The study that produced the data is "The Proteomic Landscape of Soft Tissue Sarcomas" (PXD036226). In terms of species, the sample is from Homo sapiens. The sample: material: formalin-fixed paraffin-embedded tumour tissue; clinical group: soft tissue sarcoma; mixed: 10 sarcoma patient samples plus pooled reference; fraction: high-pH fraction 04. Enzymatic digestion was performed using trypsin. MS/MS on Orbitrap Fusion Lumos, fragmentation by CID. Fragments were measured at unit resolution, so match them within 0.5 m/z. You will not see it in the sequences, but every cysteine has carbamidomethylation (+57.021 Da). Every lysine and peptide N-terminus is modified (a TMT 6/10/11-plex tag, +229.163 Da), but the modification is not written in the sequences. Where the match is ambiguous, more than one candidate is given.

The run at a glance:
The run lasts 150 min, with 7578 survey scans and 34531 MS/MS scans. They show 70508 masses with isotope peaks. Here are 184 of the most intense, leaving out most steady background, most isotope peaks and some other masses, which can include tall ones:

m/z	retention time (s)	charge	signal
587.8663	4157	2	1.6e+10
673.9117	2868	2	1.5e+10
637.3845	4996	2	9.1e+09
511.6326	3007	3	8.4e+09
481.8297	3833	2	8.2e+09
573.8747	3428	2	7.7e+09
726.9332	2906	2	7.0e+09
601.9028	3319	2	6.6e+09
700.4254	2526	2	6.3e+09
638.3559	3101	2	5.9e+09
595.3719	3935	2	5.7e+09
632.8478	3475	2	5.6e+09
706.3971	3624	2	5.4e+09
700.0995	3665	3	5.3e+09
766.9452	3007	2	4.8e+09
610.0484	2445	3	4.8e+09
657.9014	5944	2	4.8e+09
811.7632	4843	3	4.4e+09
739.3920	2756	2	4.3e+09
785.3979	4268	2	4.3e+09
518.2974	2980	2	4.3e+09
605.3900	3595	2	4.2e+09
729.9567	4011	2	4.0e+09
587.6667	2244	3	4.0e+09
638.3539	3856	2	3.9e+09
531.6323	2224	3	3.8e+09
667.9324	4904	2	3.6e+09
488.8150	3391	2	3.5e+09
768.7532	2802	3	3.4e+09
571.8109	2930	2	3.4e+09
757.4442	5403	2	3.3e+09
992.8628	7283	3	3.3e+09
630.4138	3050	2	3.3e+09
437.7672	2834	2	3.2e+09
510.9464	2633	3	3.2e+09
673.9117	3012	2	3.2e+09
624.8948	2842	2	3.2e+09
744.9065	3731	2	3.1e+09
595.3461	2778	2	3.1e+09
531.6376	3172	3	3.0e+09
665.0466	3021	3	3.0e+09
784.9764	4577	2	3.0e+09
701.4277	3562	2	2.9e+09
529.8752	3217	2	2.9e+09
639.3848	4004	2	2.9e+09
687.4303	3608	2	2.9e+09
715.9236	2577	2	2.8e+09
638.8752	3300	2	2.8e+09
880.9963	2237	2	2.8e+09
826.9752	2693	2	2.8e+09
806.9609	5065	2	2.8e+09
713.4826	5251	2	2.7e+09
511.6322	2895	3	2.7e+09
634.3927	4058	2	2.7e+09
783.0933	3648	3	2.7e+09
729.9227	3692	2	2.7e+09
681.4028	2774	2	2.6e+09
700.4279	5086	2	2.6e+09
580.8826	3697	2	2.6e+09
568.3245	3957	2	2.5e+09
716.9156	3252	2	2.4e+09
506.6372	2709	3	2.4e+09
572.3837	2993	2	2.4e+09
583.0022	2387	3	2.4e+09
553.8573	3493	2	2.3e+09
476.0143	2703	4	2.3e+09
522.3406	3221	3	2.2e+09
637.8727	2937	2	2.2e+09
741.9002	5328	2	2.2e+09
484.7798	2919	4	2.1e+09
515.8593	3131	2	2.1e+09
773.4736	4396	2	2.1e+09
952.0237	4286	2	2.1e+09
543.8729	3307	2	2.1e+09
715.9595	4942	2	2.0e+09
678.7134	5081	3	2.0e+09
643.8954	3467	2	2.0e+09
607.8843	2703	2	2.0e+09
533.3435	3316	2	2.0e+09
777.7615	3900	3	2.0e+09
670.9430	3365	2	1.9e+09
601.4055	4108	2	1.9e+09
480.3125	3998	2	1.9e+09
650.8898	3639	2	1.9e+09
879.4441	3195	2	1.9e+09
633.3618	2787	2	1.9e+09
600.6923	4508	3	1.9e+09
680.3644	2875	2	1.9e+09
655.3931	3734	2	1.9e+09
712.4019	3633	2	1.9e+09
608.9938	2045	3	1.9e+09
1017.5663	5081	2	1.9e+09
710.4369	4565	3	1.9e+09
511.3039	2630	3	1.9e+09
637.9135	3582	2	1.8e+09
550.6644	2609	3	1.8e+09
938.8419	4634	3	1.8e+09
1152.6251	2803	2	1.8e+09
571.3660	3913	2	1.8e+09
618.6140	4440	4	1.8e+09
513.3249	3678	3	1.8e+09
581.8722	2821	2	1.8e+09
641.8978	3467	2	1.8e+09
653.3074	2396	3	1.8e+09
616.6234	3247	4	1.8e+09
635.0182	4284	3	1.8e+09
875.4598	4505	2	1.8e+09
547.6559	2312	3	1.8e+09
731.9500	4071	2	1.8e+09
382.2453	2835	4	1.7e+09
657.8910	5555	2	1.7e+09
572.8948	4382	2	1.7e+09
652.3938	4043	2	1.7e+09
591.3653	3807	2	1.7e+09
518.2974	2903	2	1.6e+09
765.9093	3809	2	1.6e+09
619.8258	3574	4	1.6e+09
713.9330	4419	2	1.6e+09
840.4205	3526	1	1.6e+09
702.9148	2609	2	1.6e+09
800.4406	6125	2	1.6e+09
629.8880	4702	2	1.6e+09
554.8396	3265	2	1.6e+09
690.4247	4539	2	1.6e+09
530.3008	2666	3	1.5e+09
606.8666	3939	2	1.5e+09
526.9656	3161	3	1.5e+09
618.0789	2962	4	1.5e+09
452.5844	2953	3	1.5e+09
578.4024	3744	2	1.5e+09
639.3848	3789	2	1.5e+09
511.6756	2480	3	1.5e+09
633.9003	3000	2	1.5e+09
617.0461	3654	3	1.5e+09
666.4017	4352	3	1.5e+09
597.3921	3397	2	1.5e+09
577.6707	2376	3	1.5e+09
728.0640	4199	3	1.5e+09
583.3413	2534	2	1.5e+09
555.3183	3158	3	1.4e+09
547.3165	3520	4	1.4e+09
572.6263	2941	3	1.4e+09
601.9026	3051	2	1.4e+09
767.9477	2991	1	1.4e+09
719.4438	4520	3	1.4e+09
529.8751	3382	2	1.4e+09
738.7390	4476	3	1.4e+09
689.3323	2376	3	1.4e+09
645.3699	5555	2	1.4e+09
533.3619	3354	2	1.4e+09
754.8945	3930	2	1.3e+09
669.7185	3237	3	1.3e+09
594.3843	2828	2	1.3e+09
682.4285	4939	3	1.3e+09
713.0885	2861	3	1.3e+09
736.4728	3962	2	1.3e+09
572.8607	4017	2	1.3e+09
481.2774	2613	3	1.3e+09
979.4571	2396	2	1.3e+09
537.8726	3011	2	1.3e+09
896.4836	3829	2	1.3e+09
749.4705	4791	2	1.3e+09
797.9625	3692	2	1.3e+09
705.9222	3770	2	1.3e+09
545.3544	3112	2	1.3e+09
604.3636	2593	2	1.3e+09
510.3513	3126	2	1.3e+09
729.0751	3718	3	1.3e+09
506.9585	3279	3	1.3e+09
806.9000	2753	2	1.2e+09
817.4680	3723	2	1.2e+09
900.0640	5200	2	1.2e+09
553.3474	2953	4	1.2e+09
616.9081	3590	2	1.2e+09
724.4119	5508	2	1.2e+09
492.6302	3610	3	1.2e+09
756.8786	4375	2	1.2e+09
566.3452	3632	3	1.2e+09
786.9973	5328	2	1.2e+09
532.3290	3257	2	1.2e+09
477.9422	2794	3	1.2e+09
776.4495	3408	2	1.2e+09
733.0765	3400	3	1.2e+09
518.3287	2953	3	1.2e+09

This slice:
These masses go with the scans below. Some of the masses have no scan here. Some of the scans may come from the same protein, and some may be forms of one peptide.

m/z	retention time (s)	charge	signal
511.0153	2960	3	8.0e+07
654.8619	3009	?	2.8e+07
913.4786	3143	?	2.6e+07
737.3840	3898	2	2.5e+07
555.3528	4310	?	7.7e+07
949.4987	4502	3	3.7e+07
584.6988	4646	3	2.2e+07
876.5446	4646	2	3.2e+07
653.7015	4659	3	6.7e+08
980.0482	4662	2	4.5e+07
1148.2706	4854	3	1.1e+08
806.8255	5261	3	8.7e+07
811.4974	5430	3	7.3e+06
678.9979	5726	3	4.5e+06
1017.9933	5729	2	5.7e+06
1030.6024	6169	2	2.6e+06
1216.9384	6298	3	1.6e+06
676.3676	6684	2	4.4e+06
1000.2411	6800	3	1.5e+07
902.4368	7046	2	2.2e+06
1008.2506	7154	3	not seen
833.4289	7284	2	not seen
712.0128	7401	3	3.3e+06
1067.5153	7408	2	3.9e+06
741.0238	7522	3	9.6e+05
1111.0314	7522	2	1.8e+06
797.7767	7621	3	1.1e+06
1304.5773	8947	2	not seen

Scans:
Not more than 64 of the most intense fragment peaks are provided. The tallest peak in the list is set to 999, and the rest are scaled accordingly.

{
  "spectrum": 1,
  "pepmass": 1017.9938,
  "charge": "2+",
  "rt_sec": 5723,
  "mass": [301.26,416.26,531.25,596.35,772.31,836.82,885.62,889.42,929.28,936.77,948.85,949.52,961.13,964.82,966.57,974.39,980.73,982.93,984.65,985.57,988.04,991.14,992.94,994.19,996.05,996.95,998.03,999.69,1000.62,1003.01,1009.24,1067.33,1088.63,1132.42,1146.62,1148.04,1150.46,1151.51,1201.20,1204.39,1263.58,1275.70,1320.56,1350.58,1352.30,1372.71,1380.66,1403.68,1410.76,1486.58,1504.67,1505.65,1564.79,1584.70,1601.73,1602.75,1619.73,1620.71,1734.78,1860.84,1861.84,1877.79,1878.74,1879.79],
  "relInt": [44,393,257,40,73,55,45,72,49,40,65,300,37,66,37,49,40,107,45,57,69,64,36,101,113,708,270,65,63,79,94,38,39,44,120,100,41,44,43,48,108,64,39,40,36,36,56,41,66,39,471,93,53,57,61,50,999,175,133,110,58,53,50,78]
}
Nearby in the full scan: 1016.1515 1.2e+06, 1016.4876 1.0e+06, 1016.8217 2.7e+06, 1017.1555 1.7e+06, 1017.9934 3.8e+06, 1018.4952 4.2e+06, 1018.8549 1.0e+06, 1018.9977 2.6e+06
Candidates, best first: {"AN[+0.9840]DTQEFNLSAYFER": "99%"}
Source protein: Dual specificity protein phosphatase 3 (DUSP3, P51452)
Annotated peaks: 772.31: y6; 1146.62: y9; 1275.70: y10; 1504.67: y12; 1619.73: y13; 1734.78: y14; 301.26: b1; 416.26: b2; 531.25: b3; 889.42: b6; 1150.46: b8; 1263.58: b9; 1350.58: b10; 1584.70: b12; 1860.84: b14; 596.35: y4-H2O; 1601.73: y13-H2O; 1132.42: b8-H2O; 1009.24: parent-H2O++; 1505.65: y12 M+1; 1620.71: y13 M+1; 1861.84: b14 M+1

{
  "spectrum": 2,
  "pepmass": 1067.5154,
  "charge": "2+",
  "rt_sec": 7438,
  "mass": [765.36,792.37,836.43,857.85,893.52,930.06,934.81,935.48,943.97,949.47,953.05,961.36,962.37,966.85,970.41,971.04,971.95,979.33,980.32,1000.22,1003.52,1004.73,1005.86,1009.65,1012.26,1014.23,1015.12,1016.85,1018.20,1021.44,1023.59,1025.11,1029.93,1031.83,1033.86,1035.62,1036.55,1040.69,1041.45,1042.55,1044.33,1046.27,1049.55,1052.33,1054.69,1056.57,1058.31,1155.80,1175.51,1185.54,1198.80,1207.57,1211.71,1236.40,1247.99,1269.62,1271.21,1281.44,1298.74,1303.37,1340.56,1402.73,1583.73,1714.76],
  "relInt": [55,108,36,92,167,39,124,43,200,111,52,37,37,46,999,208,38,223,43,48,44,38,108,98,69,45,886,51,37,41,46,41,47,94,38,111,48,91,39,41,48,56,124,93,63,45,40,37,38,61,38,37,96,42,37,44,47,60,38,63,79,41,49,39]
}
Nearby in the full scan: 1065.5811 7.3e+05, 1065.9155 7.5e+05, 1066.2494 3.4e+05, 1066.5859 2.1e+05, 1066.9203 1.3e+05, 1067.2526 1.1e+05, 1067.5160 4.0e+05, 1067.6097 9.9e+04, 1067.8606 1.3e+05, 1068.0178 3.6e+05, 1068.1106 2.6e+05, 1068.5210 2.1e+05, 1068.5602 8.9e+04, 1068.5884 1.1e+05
Candidates, best first: {"LCYVALDFENEMATAAS": "90%"}
Source protein: Actin, alpha skeletal muscle (ACTA1, P68133) (or a close relative)
Annotated peaks: 1185.54: y11; 765.36: b4; 836.43: b5; 949.47: b6; 1211.71: b8; 1340.56: b9; 1583.73: b11; 1714.76: b12; 1052.33: y10-H2O; 1281.44: y12-NH3

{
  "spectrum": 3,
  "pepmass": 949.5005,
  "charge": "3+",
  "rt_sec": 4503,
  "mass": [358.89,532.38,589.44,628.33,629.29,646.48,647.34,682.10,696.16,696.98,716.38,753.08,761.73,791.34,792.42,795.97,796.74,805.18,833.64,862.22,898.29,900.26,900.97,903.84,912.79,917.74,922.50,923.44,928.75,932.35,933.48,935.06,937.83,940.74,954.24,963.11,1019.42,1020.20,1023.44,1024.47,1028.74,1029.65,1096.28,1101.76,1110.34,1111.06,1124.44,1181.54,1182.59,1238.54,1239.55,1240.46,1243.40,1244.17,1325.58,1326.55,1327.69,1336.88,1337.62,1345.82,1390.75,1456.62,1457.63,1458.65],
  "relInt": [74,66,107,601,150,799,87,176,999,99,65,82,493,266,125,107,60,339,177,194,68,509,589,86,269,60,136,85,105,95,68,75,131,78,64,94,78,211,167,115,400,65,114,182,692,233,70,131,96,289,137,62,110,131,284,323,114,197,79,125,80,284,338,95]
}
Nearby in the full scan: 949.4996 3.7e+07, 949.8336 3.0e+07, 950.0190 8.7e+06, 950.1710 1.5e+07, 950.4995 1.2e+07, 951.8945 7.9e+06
Candidates, best first: unassigned

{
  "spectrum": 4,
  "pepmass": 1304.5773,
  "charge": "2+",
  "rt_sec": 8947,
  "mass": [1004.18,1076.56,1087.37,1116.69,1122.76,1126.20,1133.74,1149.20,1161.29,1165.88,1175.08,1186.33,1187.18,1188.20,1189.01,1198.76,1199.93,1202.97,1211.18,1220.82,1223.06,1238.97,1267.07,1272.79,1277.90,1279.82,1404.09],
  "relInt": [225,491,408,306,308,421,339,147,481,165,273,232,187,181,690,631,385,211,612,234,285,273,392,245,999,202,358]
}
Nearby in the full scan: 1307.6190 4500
Candidates, best first: no reliable match

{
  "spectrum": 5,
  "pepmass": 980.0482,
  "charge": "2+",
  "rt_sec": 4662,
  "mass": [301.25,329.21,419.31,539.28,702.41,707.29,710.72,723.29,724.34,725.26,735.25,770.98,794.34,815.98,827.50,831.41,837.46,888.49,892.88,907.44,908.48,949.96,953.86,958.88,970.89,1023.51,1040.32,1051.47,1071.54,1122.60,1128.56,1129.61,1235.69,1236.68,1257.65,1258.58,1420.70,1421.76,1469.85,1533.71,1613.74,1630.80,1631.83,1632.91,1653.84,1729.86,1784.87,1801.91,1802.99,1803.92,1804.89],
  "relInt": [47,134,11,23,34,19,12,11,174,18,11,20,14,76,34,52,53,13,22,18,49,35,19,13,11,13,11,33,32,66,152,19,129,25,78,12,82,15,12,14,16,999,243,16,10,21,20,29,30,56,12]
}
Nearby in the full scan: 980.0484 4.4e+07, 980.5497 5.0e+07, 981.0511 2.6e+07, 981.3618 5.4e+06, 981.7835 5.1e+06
Candidates, best first: {"VPIYEGYALPHAIMR": "99%"}
Source protein: Actin, alpha skeletal muscle (ACTA1, P68133) (or a close relative)
Annotated peaks: 724.34: y6; 837.46: y7; 908.48: y8; 1071.54: y9; 1128.56: y10; 1257.65: y11; 1420.70: y12; 1630.80: y14; 815.98: y14++; 329.21: b1; 539.28: b3; 702.41: b4; 831.41: b5; 888.49: b6; 1051.47: b7; 1122.60: b8; 1235.69: b9; 827.50: b13++; 892.88: b14++; 301.25: a1; 725.26: y6 M+1; 1129.61: y10 M+1; 1236.68: b9 M+1; 1258.58: y11 M+1; 1421.76: y12 M+1; 1631.83: y14 M+1

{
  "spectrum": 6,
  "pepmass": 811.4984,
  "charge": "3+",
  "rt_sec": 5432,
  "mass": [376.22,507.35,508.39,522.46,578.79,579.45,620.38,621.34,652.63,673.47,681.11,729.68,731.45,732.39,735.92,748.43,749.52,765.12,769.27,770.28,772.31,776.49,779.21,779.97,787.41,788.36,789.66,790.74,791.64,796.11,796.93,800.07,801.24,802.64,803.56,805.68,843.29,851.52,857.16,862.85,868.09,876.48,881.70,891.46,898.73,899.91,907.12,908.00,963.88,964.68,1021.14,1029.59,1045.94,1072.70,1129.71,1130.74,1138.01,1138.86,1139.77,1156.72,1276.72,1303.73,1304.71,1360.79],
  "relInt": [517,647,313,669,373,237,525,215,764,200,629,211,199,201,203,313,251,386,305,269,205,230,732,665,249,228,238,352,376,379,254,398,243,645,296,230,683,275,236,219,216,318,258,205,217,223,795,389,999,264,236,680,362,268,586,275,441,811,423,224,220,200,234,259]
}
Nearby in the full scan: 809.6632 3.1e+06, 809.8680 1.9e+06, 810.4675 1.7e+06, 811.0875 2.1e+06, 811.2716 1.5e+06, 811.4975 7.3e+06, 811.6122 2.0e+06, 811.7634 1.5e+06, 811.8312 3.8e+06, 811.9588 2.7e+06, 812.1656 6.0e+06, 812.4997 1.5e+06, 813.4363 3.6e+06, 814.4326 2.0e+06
Candidates, best first: {"IAKE[+14.0157]EIFGPVQQIMK": "45%", "IAKEE[+14.0157]IFGPVQQIMK": "45%"}
Same sequence; the site is what is uncertain.
Source protein: Aldehyde dehydrogenase 1A1 (ALDH1A1, P00352)
Annotated peaks, taking the likeliest candidate: 376.22: y1; 507.35: y2; 620.38: y3; 748.43: y4; 876.48: y5; 1072.70: y7; 1129.71: y8; 1276.72: y9; 1045.94: y14++; 522.46: b5++; 1156.72: b6; 578.79: b6++; 1303.73: b7; 652.63: b7++; 1360.79: b8; 681.11: b8++; 729.68: b9++; 779.21: b10++; 843.29: b11++; 907.12: b12++; 963.88: b13++; 1029.59: b14++; 731.45: y4-NH3; 805.68: parent-H2O+++; 621.34: y3 M+1; 1130.74: y8 M+1

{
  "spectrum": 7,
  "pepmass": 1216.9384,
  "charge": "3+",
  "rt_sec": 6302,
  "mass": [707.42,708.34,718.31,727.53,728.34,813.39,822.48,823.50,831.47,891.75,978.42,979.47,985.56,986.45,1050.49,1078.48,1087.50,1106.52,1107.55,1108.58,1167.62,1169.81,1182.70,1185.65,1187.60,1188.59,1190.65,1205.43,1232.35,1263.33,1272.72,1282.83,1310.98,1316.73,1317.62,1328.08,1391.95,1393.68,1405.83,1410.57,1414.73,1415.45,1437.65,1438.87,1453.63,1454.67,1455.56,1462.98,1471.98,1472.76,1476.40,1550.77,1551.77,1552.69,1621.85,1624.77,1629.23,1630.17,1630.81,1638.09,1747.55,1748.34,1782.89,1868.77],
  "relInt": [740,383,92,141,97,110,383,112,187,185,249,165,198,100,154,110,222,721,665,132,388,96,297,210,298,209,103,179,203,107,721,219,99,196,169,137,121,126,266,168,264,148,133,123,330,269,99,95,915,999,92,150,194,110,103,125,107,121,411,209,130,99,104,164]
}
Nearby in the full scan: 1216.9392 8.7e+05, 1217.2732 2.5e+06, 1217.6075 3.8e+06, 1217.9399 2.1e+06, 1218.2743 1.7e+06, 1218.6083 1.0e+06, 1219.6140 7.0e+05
Candidates, best first: unknown

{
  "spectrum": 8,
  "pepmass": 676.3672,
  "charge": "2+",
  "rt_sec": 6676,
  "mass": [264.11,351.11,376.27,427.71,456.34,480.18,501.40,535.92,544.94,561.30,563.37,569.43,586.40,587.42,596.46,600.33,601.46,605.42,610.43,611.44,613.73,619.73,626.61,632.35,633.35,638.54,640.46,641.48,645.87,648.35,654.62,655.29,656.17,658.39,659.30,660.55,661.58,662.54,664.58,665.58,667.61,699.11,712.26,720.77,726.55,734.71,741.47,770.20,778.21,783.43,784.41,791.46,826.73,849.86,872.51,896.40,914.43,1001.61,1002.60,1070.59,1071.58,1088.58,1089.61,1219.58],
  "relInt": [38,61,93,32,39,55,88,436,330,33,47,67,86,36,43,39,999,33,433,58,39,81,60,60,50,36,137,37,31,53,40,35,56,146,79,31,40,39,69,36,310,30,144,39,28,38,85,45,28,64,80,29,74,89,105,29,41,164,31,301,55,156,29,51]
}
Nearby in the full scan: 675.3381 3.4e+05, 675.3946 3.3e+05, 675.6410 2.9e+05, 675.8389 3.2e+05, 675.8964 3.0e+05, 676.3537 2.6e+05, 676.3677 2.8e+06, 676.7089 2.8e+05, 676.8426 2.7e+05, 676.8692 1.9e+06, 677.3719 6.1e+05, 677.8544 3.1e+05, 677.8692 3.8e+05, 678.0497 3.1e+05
Candidates, best first: {"LLLATMESMN": "99%"}
Source protein: Aldehyde dehydrogenase 1A1 (ALDH1A1, P00352)
Annotated peaks: 264.11: y2; 351.11: y3; 480.18: y4; 712.26: y6; 783.43: y7; 896.40: y8; 456.34: b2; 569.43: b3; 640.46: b4; 741.47: b5; 872.51: b6; 1001.61: b7; 1088.58: b8; 1219.58: b9; 1070.59: b8-H2O; 667.61: parent-H2O++; 641.48: b4 M+1; 1002.60: b7 M+1; 1071.58: b8-H2O M+1; 1089.61: b8 M+1

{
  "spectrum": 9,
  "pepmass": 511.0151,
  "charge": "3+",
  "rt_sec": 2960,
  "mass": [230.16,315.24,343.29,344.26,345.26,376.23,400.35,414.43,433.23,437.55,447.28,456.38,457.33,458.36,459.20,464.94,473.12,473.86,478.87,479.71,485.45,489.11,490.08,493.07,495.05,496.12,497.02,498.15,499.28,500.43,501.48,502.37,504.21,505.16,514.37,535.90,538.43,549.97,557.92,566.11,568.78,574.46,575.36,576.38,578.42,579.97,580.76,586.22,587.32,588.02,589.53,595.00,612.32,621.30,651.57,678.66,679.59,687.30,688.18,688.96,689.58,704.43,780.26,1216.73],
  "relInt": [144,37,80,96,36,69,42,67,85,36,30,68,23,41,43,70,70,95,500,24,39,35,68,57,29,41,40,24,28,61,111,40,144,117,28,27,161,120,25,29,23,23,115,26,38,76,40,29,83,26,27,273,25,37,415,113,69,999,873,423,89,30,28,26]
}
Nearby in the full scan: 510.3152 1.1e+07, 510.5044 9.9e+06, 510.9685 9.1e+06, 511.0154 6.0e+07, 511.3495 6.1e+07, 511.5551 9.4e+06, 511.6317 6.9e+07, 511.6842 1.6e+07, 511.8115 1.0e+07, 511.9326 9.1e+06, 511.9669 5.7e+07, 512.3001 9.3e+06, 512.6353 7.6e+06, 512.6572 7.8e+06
Candidates, best first: {"LIKE[+14.0157]AAGK": "90%"}
Source protein: Aldehyde dehydrogenase 1A1 (ALDH1A1, P00352)
Annotated peaks: 376.23: y1; 433.23: y2; 504.21: y3; 575.36: y4; 538.43: y6++; 595.00: y7++; 343.29: b1; 456.38: b2; 478.87: b4++; 514.37: b5++; 549.97: b6++; 578.42: b7++; 315.24: a1; 457.33: b2 M+1; 576.38: y4 M+1

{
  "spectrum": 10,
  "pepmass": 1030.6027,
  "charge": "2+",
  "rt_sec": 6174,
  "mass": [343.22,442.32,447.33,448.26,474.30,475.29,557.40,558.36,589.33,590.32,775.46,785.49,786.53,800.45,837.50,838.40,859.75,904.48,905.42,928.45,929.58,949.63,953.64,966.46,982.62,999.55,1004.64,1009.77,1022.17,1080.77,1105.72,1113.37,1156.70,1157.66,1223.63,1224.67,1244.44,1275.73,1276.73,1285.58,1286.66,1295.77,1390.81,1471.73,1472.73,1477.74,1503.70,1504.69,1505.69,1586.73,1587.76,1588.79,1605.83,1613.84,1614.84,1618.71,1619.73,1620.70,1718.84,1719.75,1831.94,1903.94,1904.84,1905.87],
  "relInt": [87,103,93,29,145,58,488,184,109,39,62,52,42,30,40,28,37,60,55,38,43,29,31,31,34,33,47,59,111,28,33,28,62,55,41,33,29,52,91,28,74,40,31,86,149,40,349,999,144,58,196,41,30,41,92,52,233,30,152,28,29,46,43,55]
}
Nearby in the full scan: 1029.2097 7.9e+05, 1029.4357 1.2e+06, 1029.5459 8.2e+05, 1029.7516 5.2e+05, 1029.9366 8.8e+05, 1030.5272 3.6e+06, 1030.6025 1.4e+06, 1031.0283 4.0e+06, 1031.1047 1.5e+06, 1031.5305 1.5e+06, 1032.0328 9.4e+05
Candidates, best first: {"LLQSNPVLEAFGN[+0.9840]AK": "55%", "another sequence or form": "45%"}
Source protein: Unconventional myosin-Ic (MYO1C, O00159) (or a close relative), if the peptide is right
Annotated peaks: 447.33: y2; 837.50: y6; 966.46: y7; 1275.73: y10; 859.75: y14++; 343.22: b1; 785.49: b5; 1223.63: b9; 1613.84: b13; 949.63: y7-NH3; 1586.73: y13-H2O; 1587.76: y13-NH3; 1276.73: b10-H2O; 953.64: a7; 448.26: y2 M+1; 838.40: y6 M+1; 1224.67: b9 M+1; 1588.79: y13-NH3 M+1

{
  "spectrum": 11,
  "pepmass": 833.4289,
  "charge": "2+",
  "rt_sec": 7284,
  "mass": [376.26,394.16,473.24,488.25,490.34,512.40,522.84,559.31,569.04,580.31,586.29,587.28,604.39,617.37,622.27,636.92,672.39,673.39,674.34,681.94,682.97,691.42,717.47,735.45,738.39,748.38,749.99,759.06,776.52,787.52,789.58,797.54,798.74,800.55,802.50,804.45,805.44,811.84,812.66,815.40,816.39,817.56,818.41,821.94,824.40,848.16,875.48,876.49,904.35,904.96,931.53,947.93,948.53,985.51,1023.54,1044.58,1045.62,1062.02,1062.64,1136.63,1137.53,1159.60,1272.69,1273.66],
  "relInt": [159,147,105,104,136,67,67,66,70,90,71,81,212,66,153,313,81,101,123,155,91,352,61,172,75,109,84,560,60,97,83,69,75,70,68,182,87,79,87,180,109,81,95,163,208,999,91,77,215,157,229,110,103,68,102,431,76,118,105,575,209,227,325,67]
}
Candidates, best first: {"MLDQTLLDLN[+0.9840]EM": "95%"}
Source protein: Isoform 2 of Tropomyosin alpha-3 chain (TPM3, P06753-2)
Annotated peaks: 394.16: y3; 622.27: y5; 735.45: y6; 717.47: b4; 818.41: b5; 931.53: b6; 1044.58: b7; 1159.60: b8; 1272.69: b9; 800.55: b5-H2O; 824.40: parent-H2O++; 1045.62: b7 M+1; 1273.66: b9 M+1

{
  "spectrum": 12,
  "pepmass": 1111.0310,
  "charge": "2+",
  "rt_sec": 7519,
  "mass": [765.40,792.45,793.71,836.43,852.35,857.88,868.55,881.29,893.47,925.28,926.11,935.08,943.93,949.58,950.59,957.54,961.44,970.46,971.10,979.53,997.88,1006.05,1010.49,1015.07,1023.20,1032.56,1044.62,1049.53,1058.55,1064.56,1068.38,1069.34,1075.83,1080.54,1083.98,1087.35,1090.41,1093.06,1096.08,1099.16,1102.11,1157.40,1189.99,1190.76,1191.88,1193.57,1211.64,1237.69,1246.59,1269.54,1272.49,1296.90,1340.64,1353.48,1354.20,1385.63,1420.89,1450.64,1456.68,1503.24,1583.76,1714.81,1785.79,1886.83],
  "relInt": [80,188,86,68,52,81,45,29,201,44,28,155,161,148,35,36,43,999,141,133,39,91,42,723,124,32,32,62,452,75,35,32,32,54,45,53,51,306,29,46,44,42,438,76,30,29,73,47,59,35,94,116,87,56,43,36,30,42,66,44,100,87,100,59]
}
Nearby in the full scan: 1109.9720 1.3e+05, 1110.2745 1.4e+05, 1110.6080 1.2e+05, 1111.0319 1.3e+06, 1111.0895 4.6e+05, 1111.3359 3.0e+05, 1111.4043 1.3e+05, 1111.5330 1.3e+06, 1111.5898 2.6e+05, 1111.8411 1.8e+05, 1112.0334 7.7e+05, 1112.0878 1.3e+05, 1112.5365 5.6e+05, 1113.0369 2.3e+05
Against scan 2, this peptide measures about 87.03 Da heavier. Shared peaks include scan 2's b4, b5, b6, b8, b9, b11 and b12. Moved by the same mass: scan 2's y11 to 1272.49 (y12 here).
Candidates, best first: {"LCYVALDFENEMATAASS": "90%"}
Source protein: Actin, alpha skeletal muscle (ACTA1, P68133) (or a close relative)
Annotated peaks: 881.29: y9; 1010.49: y10; 1157.40: y11; 1272.49: y12; 1385.63: y13; 1456.68: y14; 765.40: b4; 836.43: b5; 949.58: b6; 1064.56: b7; 1211.64: b8; 1340.64: b9; 1583.76: b11; 1714.81: b12; 1785.79: b13; 1886.83: b14; 1193.57: b8-H2O; 1102.11: parent-H2O++; 950.59: b6 M+1

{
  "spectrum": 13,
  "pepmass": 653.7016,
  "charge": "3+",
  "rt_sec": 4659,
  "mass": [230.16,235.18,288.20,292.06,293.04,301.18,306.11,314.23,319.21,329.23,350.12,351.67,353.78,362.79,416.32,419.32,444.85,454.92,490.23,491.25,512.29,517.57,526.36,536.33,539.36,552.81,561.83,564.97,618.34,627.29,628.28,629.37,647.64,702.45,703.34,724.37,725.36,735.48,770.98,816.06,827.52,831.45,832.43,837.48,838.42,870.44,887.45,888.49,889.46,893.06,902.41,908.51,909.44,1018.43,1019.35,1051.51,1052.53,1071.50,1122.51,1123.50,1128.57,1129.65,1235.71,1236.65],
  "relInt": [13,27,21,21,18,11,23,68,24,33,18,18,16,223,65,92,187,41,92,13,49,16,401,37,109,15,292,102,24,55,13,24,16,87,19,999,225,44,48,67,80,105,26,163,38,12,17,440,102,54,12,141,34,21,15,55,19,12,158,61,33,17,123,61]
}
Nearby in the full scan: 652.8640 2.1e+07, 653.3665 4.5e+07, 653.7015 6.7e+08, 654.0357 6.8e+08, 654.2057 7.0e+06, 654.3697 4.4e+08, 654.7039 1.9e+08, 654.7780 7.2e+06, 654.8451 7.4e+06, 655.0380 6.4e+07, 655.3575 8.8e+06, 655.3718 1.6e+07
Same neutral mass as scan 5, in a different charge state and at about the same time. The peaks in common include scan 5's b9, b13++, b14++, y6, y7, y8, y10 and y14++.
Candidates, best first: {"VPIYEGYALPHAIMR": "99%"}
Source protein: Actin, alpha skeletal muscle (ACTA1, P68133) (or a close relative)
Annotated peaks: 306.11: y2; 490.23: y4; 627.29: y5; 314.23: y5++; 724.37: y6; 362.79: y6++; 837.48: y7; 908.51: y8; 454.92: y8++; 536.33: y9++; 1128.57: y10; 564.97: y10++; 629.37: y11++; 816.06: y14++; 329.23: b1; 539.36: b3; 702.45: b4; 831.45: b5; 888.49: b6; 444.85: b6++; 1051.51: b7; 526.36: b7++; 1122.51: b8; 561.83: b8++; 1235.71: b9; 618.34: b9++; 735.48: b11++; 770.98: b12++; 827.52: b13++; 893.06: b14++; 288.20: y2-H2O; 419.32: y3 or y7++; 491.25: y4 M+1; 628.28: y5 M+1; 703.34: b4 M+1; 725.36: y6 M+1; 832.43: b5 M+1; 838.42: y7 M+1; 889.46: b6 M+1; 909.44: y8 M+1; 1052.53: b7 M+1; 1123.50: b8 M+1; 1129.65: y10 M+1; 1236.65: b9 M+1

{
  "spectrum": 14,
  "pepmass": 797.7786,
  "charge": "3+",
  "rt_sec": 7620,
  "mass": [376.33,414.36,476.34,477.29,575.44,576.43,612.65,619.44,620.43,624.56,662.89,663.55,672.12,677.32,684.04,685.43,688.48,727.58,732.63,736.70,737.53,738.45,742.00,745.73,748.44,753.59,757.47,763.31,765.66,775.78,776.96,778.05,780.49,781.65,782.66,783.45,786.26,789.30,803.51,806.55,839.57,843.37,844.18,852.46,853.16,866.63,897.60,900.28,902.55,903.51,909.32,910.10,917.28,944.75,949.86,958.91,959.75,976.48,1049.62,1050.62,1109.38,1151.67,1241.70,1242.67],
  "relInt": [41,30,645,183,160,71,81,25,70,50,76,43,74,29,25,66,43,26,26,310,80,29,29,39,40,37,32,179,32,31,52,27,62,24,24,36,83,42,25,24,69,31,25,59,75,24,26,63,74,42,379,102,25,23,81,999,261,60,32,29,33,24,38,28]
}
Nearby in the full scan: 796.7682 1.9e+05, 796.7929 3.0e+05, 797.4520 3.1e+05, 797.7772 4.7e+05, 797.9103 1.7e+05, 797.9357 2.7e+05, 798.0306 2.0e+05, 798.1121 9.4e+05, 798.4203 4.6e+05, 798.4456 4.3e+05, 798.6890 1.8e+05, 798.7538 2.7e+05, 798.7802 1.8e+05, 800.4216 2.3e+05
Candidates, best first: {"LAPILCDGTATFVDLVPGFR": "99%"}
Source protein: Centromere/kinetochore protein zw10 homolog (ZW10, O43264)
Annotated peaks: 476.34: y4; 575.44: y5; 688.48: y6; 803.51: y7; 902.55: y8; 1049.62: y9; 414.36: b2; 624.56: b4; 897.60: b6; 1241.70: b10; 909.32: b15++; 958.91: b16++; 612.65: b10-H2O++; 736.70: b12-H2O++; 786.26: b13-H2O++; 949.86: b16-H2O++; 477.29: y4 M+1; 576.43: y5 M+1; 903.51: y8 M+1; 1242.67: b10 M+1

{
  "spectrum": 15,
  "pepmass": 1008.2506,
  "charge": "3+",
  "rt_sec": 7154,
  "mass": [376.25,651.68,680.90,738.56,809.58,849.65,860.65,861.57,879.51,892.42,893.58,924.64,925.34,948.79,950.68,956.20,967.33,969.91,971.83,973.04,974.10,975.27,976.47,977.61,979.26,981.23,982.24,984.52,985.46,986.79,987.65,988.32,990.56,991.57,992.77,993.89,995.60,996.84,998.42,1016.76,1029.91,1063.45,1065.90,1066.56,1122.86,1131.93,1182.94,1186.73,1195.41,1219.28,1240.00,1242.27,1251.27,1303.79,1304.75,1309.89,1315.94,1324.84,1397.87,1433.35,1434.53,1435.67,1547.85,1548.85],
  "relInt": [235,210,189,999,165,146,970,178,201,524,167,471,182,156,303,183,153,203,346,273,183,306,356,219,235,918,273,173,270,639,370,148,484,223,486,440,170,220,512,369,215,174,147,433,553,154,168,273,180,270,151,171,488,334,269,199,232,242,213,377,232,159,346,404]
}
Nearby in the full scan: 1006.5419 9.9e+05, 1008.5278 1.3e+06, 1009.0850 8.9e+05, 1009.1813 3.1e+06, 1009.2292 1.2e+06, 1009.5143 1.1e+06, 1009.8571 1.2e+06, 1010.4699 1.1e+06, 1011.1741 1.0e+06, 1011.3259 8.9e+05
Candidates, best first: {"AIEALKEFN[+0.9840]EDGALAVLQQFK": "95%"}
Source protein: Heterogeneous nuclear ribonucleoprotein Q (SYNCRIP, O60506)
Annotated peaks: 376.25: y1; 892.42: y5; 1303.79: y10; 1547.85: y12; 969.91: y15++; 680.90: b8++; 738.56: b9++; 860.65: b11++; 924.64: b13++; 981.23: b14++; 1016.76: b15++; 1066.56: b16++; 1122.86: b17++; 1186.73: b18++; 893.58: y5 M+1; 1304.75: y10 M+1; 1548.85: y12 M+1

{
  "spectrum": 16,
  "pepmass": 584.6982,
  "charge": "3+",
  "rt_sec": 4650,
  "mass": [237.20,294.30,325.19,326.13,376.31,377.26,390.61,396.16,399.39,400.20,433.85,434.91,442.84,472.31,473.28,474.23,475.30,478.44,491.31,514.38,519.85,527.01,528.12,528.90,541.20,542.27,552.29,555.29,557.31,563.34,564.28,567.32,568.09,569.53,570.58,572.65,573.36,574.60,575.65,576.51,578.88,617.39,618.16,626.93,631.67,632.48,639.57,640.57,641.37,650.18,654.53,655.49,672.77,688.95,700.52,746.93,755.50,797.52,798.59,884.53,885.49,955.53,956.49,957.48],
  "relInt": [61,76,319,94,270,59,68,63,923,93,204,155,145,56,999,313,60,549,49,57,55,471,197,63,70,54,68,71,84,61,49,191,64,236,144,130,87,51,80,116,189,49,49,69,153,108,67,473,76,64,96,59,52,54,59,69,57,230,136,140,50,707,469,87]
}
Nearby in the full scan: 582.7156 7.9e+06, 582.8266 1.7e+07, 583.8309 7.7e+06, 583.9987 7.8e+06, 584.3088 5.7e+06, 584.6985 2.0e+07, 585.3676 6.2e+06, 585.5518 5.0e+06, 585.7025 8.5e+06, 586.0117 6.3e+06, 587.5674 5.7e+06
Candidates, best first: {"PTLLTEAPLNPK": "99%"}
Source protein: Actin, alpha skeletal muscle (ACTA1, P68133) (or a close relative)
Annotated peaks: 376.31: y1; 473.28: y2; 237.20: y2++; 294.30: y3++; 700.52: y4; 797.52: y5; 399.39: y5++; 654.53: b4; 755.50: b5; 884.53: b6; 442.84: b6++; 955.53: b7; 478.44: b7++; 527.01: b8++; 640.57: b10++; 688.95: b11++; 433.85: b6-H2O++; 578.88: parent-H2O+++; 377.26: y1 M+1; 474.23: y2 M+1; 798.59: y5 M+1; 885.49: b6 M+1; 956.49: b7 M+1

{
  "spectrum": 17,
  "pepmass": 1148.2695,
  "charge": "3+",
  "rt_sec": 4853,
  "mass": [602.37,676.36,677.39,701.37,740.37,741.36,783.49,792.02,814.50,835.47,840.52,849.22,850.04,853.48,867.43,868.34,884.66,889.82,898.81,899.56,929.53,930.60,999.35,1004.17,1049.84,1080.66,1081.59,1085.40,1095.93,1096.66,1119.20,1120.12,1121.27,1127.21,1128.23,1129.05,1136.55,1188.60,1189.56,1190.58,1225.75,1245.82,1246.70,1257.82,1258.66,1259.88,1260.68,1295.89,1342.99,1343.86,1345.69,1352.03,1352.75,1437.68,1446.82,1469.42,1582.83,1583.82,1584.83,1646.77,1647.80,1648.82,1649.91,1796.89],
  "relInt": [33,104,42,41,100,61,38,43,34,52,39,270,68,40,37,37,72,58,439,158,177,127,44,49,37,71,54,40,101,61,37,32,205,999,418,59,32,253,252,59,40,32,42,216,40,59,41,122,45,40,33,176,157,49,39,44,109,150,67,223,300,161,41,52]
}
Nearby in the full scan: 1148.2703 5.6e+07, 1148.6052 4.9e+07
Candidates, best first: {"TTGIVLDSGDGVTHN[+0.9840]VPIYEGYALPHAIM[+15.9949]R": "35%", "TTGIVLDSGDGVTHN[+0.9840]VPIYEGYALP[+15.9949]HAIMR": "5%", "another sequence or form": "60%"}
Same sequence; the site is what is uncertain.
Source protein: Actin, alpha skeletal muscle (ACTA1, P68133) (or a close relative), if the peptide is right
Annotated peaks, taking the likeliest candidate: 740.37: y6; 853.48: y7; 1646.77: y14; 1257.82: y23++; 602.37: b4; 701.37: b5; 814.50: b6; 929.53: b7; 1188.60: b10; 1582.83: b14; 792.02: b14++; 849.22: b15++; 1796.89: b16; 898.81: b16++; 1295.89: b23++; 1352.03: b24++; 835.47: y7-H2O; 1119.20: y20-H2O++; 741.36: y6 M+1; 930.60: b7 M+1

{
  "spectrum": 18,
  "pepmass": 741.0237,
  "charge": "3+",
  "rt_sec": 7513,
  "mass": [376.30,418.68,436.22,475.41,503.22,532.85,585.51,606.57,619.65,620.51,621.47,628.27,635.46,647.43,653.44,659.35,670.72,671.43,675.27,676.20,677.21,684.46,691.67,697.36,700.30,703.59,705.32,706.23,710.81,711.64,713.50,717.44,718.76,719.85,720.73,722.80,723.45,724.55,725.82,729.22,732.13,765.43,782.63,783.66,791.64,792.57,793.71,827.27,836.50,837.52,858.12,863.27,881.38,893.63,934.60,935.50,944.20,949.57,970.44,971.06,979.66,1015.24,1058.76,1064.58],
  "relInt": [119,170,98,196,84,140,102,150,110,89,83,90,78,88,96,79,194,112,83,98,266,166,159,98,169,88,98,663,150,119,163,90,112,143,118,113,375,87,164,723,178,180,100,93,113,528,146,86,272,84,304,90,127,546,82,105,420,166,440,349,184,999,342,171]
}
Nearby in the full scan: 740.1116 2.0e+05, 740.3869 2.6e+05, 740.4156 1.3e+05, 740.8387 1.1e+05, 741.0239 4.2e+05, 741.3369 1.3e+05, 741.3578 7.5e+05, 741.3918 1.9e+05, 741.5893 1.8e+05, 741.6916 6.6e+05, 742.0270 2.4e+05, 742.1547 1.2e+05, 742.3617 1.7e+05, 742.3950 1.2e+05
The same neutral mass as scan 12, at another charge and at about the same time. Recurring here: that scan's b4, b5, b6, b7 and y9.
Candidates, best first: {"LCYVALDFENEMATAASS": "90%"}
Source protein: Actin, alpha skeletal muscle (ACTA1, P68133) (or a close relative)
Annotated peaks: 436.22: y5; 881.38: y9; 503.22: b2; 765.43: b4; 836.50: b5; 949.57: b6; 1064.58: b7; 792.57: b11++; 858.12: b12++; 893.63: b13++; 944.20: b14++; 979.66: b15++; 1015.24: b16++; 1058.76: b17++; 970.44: b15-H2O++; 475.41: a2 or b6++; 837.52: b5 M+1

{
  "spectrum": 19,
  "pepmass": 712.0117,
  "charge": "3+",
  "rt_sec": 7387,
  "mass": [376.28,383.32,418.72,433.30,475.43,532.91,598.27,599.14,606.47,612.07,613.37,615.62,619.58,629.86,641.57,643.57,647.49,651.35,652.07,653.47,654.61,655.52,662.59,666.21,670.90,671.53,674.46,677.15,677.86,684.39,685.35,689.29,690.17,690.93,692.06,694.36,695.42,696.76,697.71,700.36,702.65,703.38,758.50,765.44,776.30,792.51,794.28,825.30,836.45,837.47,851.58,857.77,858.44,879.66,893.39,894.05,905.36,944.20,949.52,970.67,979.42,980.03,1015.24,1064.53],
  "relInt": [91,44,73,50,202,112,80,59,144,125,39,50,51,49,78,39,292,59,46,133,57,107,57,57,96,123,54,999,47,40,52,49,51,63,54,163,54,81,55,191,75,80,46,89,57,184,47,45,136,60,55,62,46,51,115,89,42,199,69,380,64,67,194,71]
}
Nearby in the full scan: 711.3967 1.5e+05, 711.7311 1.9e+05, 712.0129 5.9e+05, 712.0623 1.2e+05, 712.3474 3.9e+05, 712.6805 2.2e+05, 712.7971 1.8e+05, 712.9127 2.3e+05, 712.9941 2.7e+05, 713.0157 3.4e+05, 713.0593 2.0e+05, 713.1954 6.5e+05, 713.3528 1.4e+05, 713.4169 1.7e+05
Same neutral mass as scan 2, at another charge. Recurring here: that scan's b4, b5 and b6.
Candidates, best first: {"LCYVALDFENEMATAAS": "90%"}
Source protein: Actin, alpha skeletal muscle (ACTA1, P68133) (or a close relative)
Annotated peaks: 794.28: y8; 666.21: b3; 765.44: b4; 836.45: b5; 949.52: b6; 1064.53: b7; 532.91: b7++; 606.47: b8++; 670.90: b9++; 792.51: b11++; 893.39: b13++; 944.20: b14++; 1015.24: b16++; 970.67: b15-H2O++; 475.43: a2 or b6++; 837.47: b5 M+1

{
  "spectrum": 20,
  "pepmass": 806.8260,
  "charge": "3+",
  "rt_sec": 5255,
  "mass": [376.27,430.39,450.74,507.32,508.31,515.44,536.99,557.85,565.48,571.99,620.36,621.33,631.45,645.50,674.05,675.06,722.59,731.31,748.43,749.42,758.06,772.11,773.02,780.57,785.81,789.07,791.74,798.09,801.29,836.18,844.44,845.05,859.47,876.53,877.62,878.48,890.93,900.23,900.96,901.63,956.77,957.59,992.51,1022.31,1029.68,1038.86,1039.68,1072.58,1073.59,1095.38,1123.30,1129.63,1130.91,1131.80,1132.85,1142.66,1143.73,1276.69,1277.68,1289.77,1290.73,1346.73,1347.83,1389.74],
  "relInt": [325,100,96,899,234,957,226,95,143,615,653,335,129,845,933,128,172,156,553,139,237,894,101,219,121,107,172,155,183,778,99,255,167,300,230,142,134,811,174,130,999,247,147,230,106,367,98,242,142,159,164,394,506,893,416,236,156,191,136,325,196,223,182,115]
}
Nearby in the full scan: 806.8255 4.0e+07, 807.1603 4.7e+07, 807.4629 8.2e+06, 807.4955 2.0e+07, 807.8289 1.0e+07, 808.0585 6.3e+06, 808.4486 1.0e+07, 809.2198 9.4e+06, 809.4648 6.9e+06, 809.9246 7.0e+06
Candidates, best first: {"IAKEEIFGPVQQIMK": "99%"}
Source protein: Aldehyde dehydrogenase 1A1 (ALDH1A1, P00352)
Annotated peaks: 376.27: y1; 507.32: y2; 620.36: y3; 748.43: y4; 876.53: y5; 1072.58: y7; 536.99: y7++; 1129.63: y8; 565.48: y8++; 1276.69: y9; 1389.74: y10; 1038.86: y14++; 450.74: b4++; 515.44: b5++; 1142.66: b6; 571.99: b6++; 1289.77: b7; 645.50: b7++; 1346.73: b8; 674.05: b8++; 722.59: b9++; 772.11: b10++; 836.18: b11++; 900.23: b12++; 956.77: b13++; 1022.31: b14++; 859.47: y5-NH3; 1029.68: b5 or y14-H2O++; 508.31: y2 M+1; 621.33: y3 M+1; 749.42: y4 M+1; 1073.59: y7 M+1; 1143.73: b6 M+1; 1277.68: y9 M+1; 1290.73: b7 M+1; 1347.83: b8 M+1

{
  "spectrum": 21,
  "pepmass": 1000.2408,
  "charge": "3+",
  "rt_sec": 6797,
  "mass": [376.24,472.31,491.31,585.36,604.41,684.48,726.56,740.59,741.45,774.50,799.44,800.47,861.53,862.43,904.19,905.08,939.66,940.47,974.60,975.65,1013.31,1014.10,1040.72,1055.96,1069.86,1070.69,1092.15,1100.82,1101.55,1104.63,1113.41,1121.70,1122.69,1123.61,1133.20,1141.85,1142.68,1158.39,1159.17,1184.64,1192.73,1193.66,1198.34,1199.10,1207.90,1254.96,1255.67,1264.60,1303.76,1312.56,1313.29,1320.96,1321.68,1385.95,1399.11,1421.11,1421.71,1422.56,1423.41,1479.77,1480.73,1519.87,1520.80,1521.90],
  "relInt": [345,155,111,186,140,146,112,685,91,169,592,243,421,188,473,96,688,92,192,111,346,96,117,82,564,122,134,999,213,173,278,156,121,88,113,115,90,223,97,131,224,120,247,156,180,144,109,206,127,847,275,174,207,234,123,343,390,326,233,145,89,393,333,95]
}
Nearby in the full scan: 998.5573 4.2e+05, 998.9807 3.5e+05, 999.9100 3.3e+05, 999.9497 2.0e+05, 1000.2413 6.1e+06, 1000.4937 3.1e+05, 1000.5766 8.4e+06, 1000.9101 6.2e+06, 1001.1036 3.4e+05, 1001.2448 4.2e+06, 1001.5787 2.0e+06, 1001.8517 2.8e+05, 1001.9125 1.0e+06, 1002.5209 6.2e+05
Candidates, best first: {"ELLVDCYKPTEAFISGLLDK": "99%"}
Source protein: Protein phosphatase 1 regulatory subunit 14B (PPP1R14B, Q96C90) (or a close relative)
Annotated peaks: 376.24: y1; 491.31: y2; 604.41: y3; 774.50: y5; 861.53: y6; 974.60: y7; 1121.70: y8; 1192.73: y9; 1321.68: y10; 1519.87: y12; 1100.82: y15++; 1158.39: y16++; 1207.90: y17++; 1264.60: y18++; 1320.96: y19++; 472.31: b2; 585.36: b3; 684.48: b4; 799.44: b5; 1479.77: b8; 740.59: b8++; 904.19: b11++; 939.66: b12++; 1013.31: b13++; 1069.86: b14++; 1113.41: b15++; 1141.85: b16++; 1198.34: b17++; 1254.96: b18++; 1312.56: b19++; 800.47: b5 M+1; 862.43: y6 M+1; 975.65: y7 M+1; 1122.69: y8 M+1; 1193.66: y9 M+1; 1480.73: b8 M+1; 1520.80: y12 M+1

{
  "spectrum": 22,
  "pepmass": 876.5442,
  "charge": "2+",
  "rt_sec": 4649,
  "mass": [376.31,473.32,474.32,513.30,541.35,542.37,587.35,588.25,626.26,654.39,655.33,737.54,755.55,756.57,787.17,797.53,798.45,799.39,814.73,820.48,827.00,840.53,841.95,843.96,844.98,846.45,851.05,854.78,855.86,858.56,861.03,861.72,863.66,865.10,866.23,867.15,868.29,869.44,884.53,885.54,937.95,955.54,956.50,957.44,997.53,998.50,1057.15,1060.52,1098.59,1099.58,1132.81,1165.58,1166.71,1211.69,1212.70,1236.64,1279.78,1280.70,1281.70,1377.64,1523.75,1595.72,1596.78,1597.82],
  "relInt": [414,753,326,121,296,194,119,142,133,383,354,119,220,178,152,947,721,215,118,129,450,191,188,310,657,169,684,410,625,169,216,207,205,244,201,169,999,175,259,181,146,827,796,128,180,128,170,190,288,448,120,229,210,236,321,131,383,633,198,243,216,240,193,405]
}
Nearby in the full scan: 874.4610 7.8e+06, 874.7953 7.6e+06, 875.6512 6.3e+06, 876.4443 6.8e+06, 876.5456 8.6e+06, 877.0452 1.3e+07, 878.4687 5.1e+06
The same neutral mass as scan 16, in a different charge state and at about the same time. Shared peaks include that scan's b4, b5, b6, b7, y1, y2 and y5.
Candidates, best first: {"PTLLTEAPLNPK": "99%"}
Source protein: Actin, alpha skeletal muscle (ACTA1, P68133) (or a close relative)
Annotated peaks: 376.31: y1; 473.32: y2; 587.35: y3; 797.53: y5; 997.53: y7; 1098.59: y8; 1211.69: y9; 541.35: b3; 654.39: b4; 755.55: b5; 884.53: b6; 955.54: b7; 1165.58: b9; 1279.78: b10; 737.54: b5-H2O; 513.30: a3; 474.32: y2 M+1; 885.54: b6 M+1; 998.50: y7 M+1; 1166.71: b9 M+1

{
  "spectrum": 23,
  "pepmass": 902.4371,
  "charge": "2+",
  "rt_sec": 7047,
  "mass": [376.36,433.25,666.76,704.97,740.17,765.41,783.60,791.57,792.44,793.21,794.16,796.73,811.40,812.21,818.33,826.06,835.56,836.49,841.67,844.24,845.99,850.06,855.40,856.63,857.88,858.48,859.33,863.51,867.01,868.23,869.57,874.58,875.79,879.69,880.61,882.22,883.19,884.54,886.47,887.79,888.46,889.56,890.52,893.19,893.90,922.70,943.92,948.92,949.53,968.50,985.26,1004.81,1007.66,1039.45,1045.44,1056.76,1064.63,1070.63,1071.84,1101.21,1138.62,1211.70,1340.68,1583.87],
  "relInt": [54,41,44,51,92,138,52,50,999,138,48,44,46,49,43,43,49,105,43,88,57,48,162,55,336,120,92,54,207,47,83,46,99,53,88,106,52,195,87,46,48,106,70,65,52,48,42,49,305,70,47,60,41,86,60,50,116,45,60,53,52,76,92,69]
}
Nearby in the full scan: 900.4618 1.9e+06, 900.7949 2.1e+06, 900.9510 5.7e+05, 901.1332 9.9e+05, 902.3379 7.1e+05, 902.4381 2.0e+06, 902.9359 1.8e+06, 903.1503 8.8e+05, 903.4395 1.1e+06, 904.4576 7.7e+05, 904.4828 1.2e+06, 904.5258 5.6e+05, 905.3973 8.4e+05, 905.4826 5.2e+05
Against scan 19, the neutral mass is about 330.15 Da lighter. Shared peaks include that scan's b4, b5, b6 and b7.
Candidates, best first: {"LCYVALDFENEMA": "99%"}
Source protein: Actin, alpha skeletal muscle (ACTA1, P68133) (or a close relative)
Annotated peaks: 740.17: y6; 855.40: y7; 968.50: y8; 1039.45: y9; 1138.62: y10; 765.41: b4; 836.49: b5; 949.53: b6; 1064.63: b7; 1211.70: b8; 1340.68: b9; 1583.87: b11

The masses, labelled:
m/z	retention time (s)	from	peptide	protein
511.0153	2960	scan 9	LIKE[+14.0157]AAGK	ALDH1A1
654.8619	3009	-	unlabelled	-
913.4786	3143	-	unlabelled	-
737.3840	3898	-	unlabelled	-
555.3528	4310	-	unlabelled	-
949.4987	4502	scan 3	unlabelled	-
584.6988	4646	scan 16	PTLLTEAPLNPK	ACTA1 (or a close relative)
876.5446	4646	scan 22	PTLLTEAPLNPK	ACTA1 (or a close relative)
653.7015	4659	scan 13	VPIYEGYALPHAIMR	ACTA1 (or a close relative)
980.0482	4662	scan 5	VPIYEGYALPHAIMR	ACTA1 (or a close relative)
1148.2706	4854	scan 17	TTGIVLDSGDGVTHN[+0.9840]VPIYEGYALPHAIM[+15.9949]R (only a guess)	ACTA1 (or a close relative), if the peptide is right
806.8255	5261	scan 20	IAKEEIFGPVQQIMK	ALDH1A1
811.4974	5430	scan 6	IAKE[+14.0157]EIFGPVQQIMK (site uncertain)	ALDH1A1
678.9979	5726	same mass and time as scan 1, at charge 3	AN[+0.9840]DTQEFNLSAYFER	DUSP3
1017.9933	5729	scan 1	AN[+0.9840]DTQEFNLSAYFER	DUSP3
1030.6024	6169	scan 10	LLQSNPVLEAFGN[+0.9840]AK (uncertain)	MYO1C (or a close relative), if the peptide is right
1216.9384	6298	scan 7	unlabelled	-
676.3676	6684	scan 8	LLLATMESMN	ALDH1A1
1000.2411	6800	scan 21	ELLVDCYKPTEAFISGLLDK	PPP1R14B (or a close relative)
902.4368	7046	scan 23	LCYVALDFENEMA	ACTA1 (or a close relative)
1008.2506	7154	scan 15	AIEALKEFN[+0.9840]EDGALAVLQQFK	SYNCRIP
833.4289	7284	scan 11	MLDQTLLDLN[+0.9840]EM	TPM3
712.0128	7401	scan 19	LCYVALDFENEMATAAS	ACTA1 (or a close relative)
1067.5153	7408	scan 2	LCYVALDFENEMATAAS	ACTA1 (or a close relative)
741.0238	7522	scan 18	LCYVALDFENEMATAASS	ACTA1 (or a close relative)
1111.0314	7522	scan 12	LCYVALDFENEMATAASS	ACTA1 (or a close relative)
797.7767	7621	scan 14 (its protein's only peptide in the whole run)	LAPILCDGTATFVDLVPGFR	ZW10 (rests on one peptide)
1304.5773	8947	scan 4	unlabelled	-

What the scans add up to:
- Scans 2, 5, 12, 13, 16, 18, 19, 22 and 23: 5 peptides of Actin, alpha skeletal muscle (ACTA1, P68133). These scans cover residues 104-115, 165-179 and 218-235 of its 377 residues. Each could also come from a close relative. Scan 17 may belong here too.
- Scans 6, 8, 9 and 20: 3 peptides of Aldehyde dehydrogenase 1A1 (ALDH1A1, P00352). These scans cover residues 101-110, 253-260 and 396-410 of its 501 residues.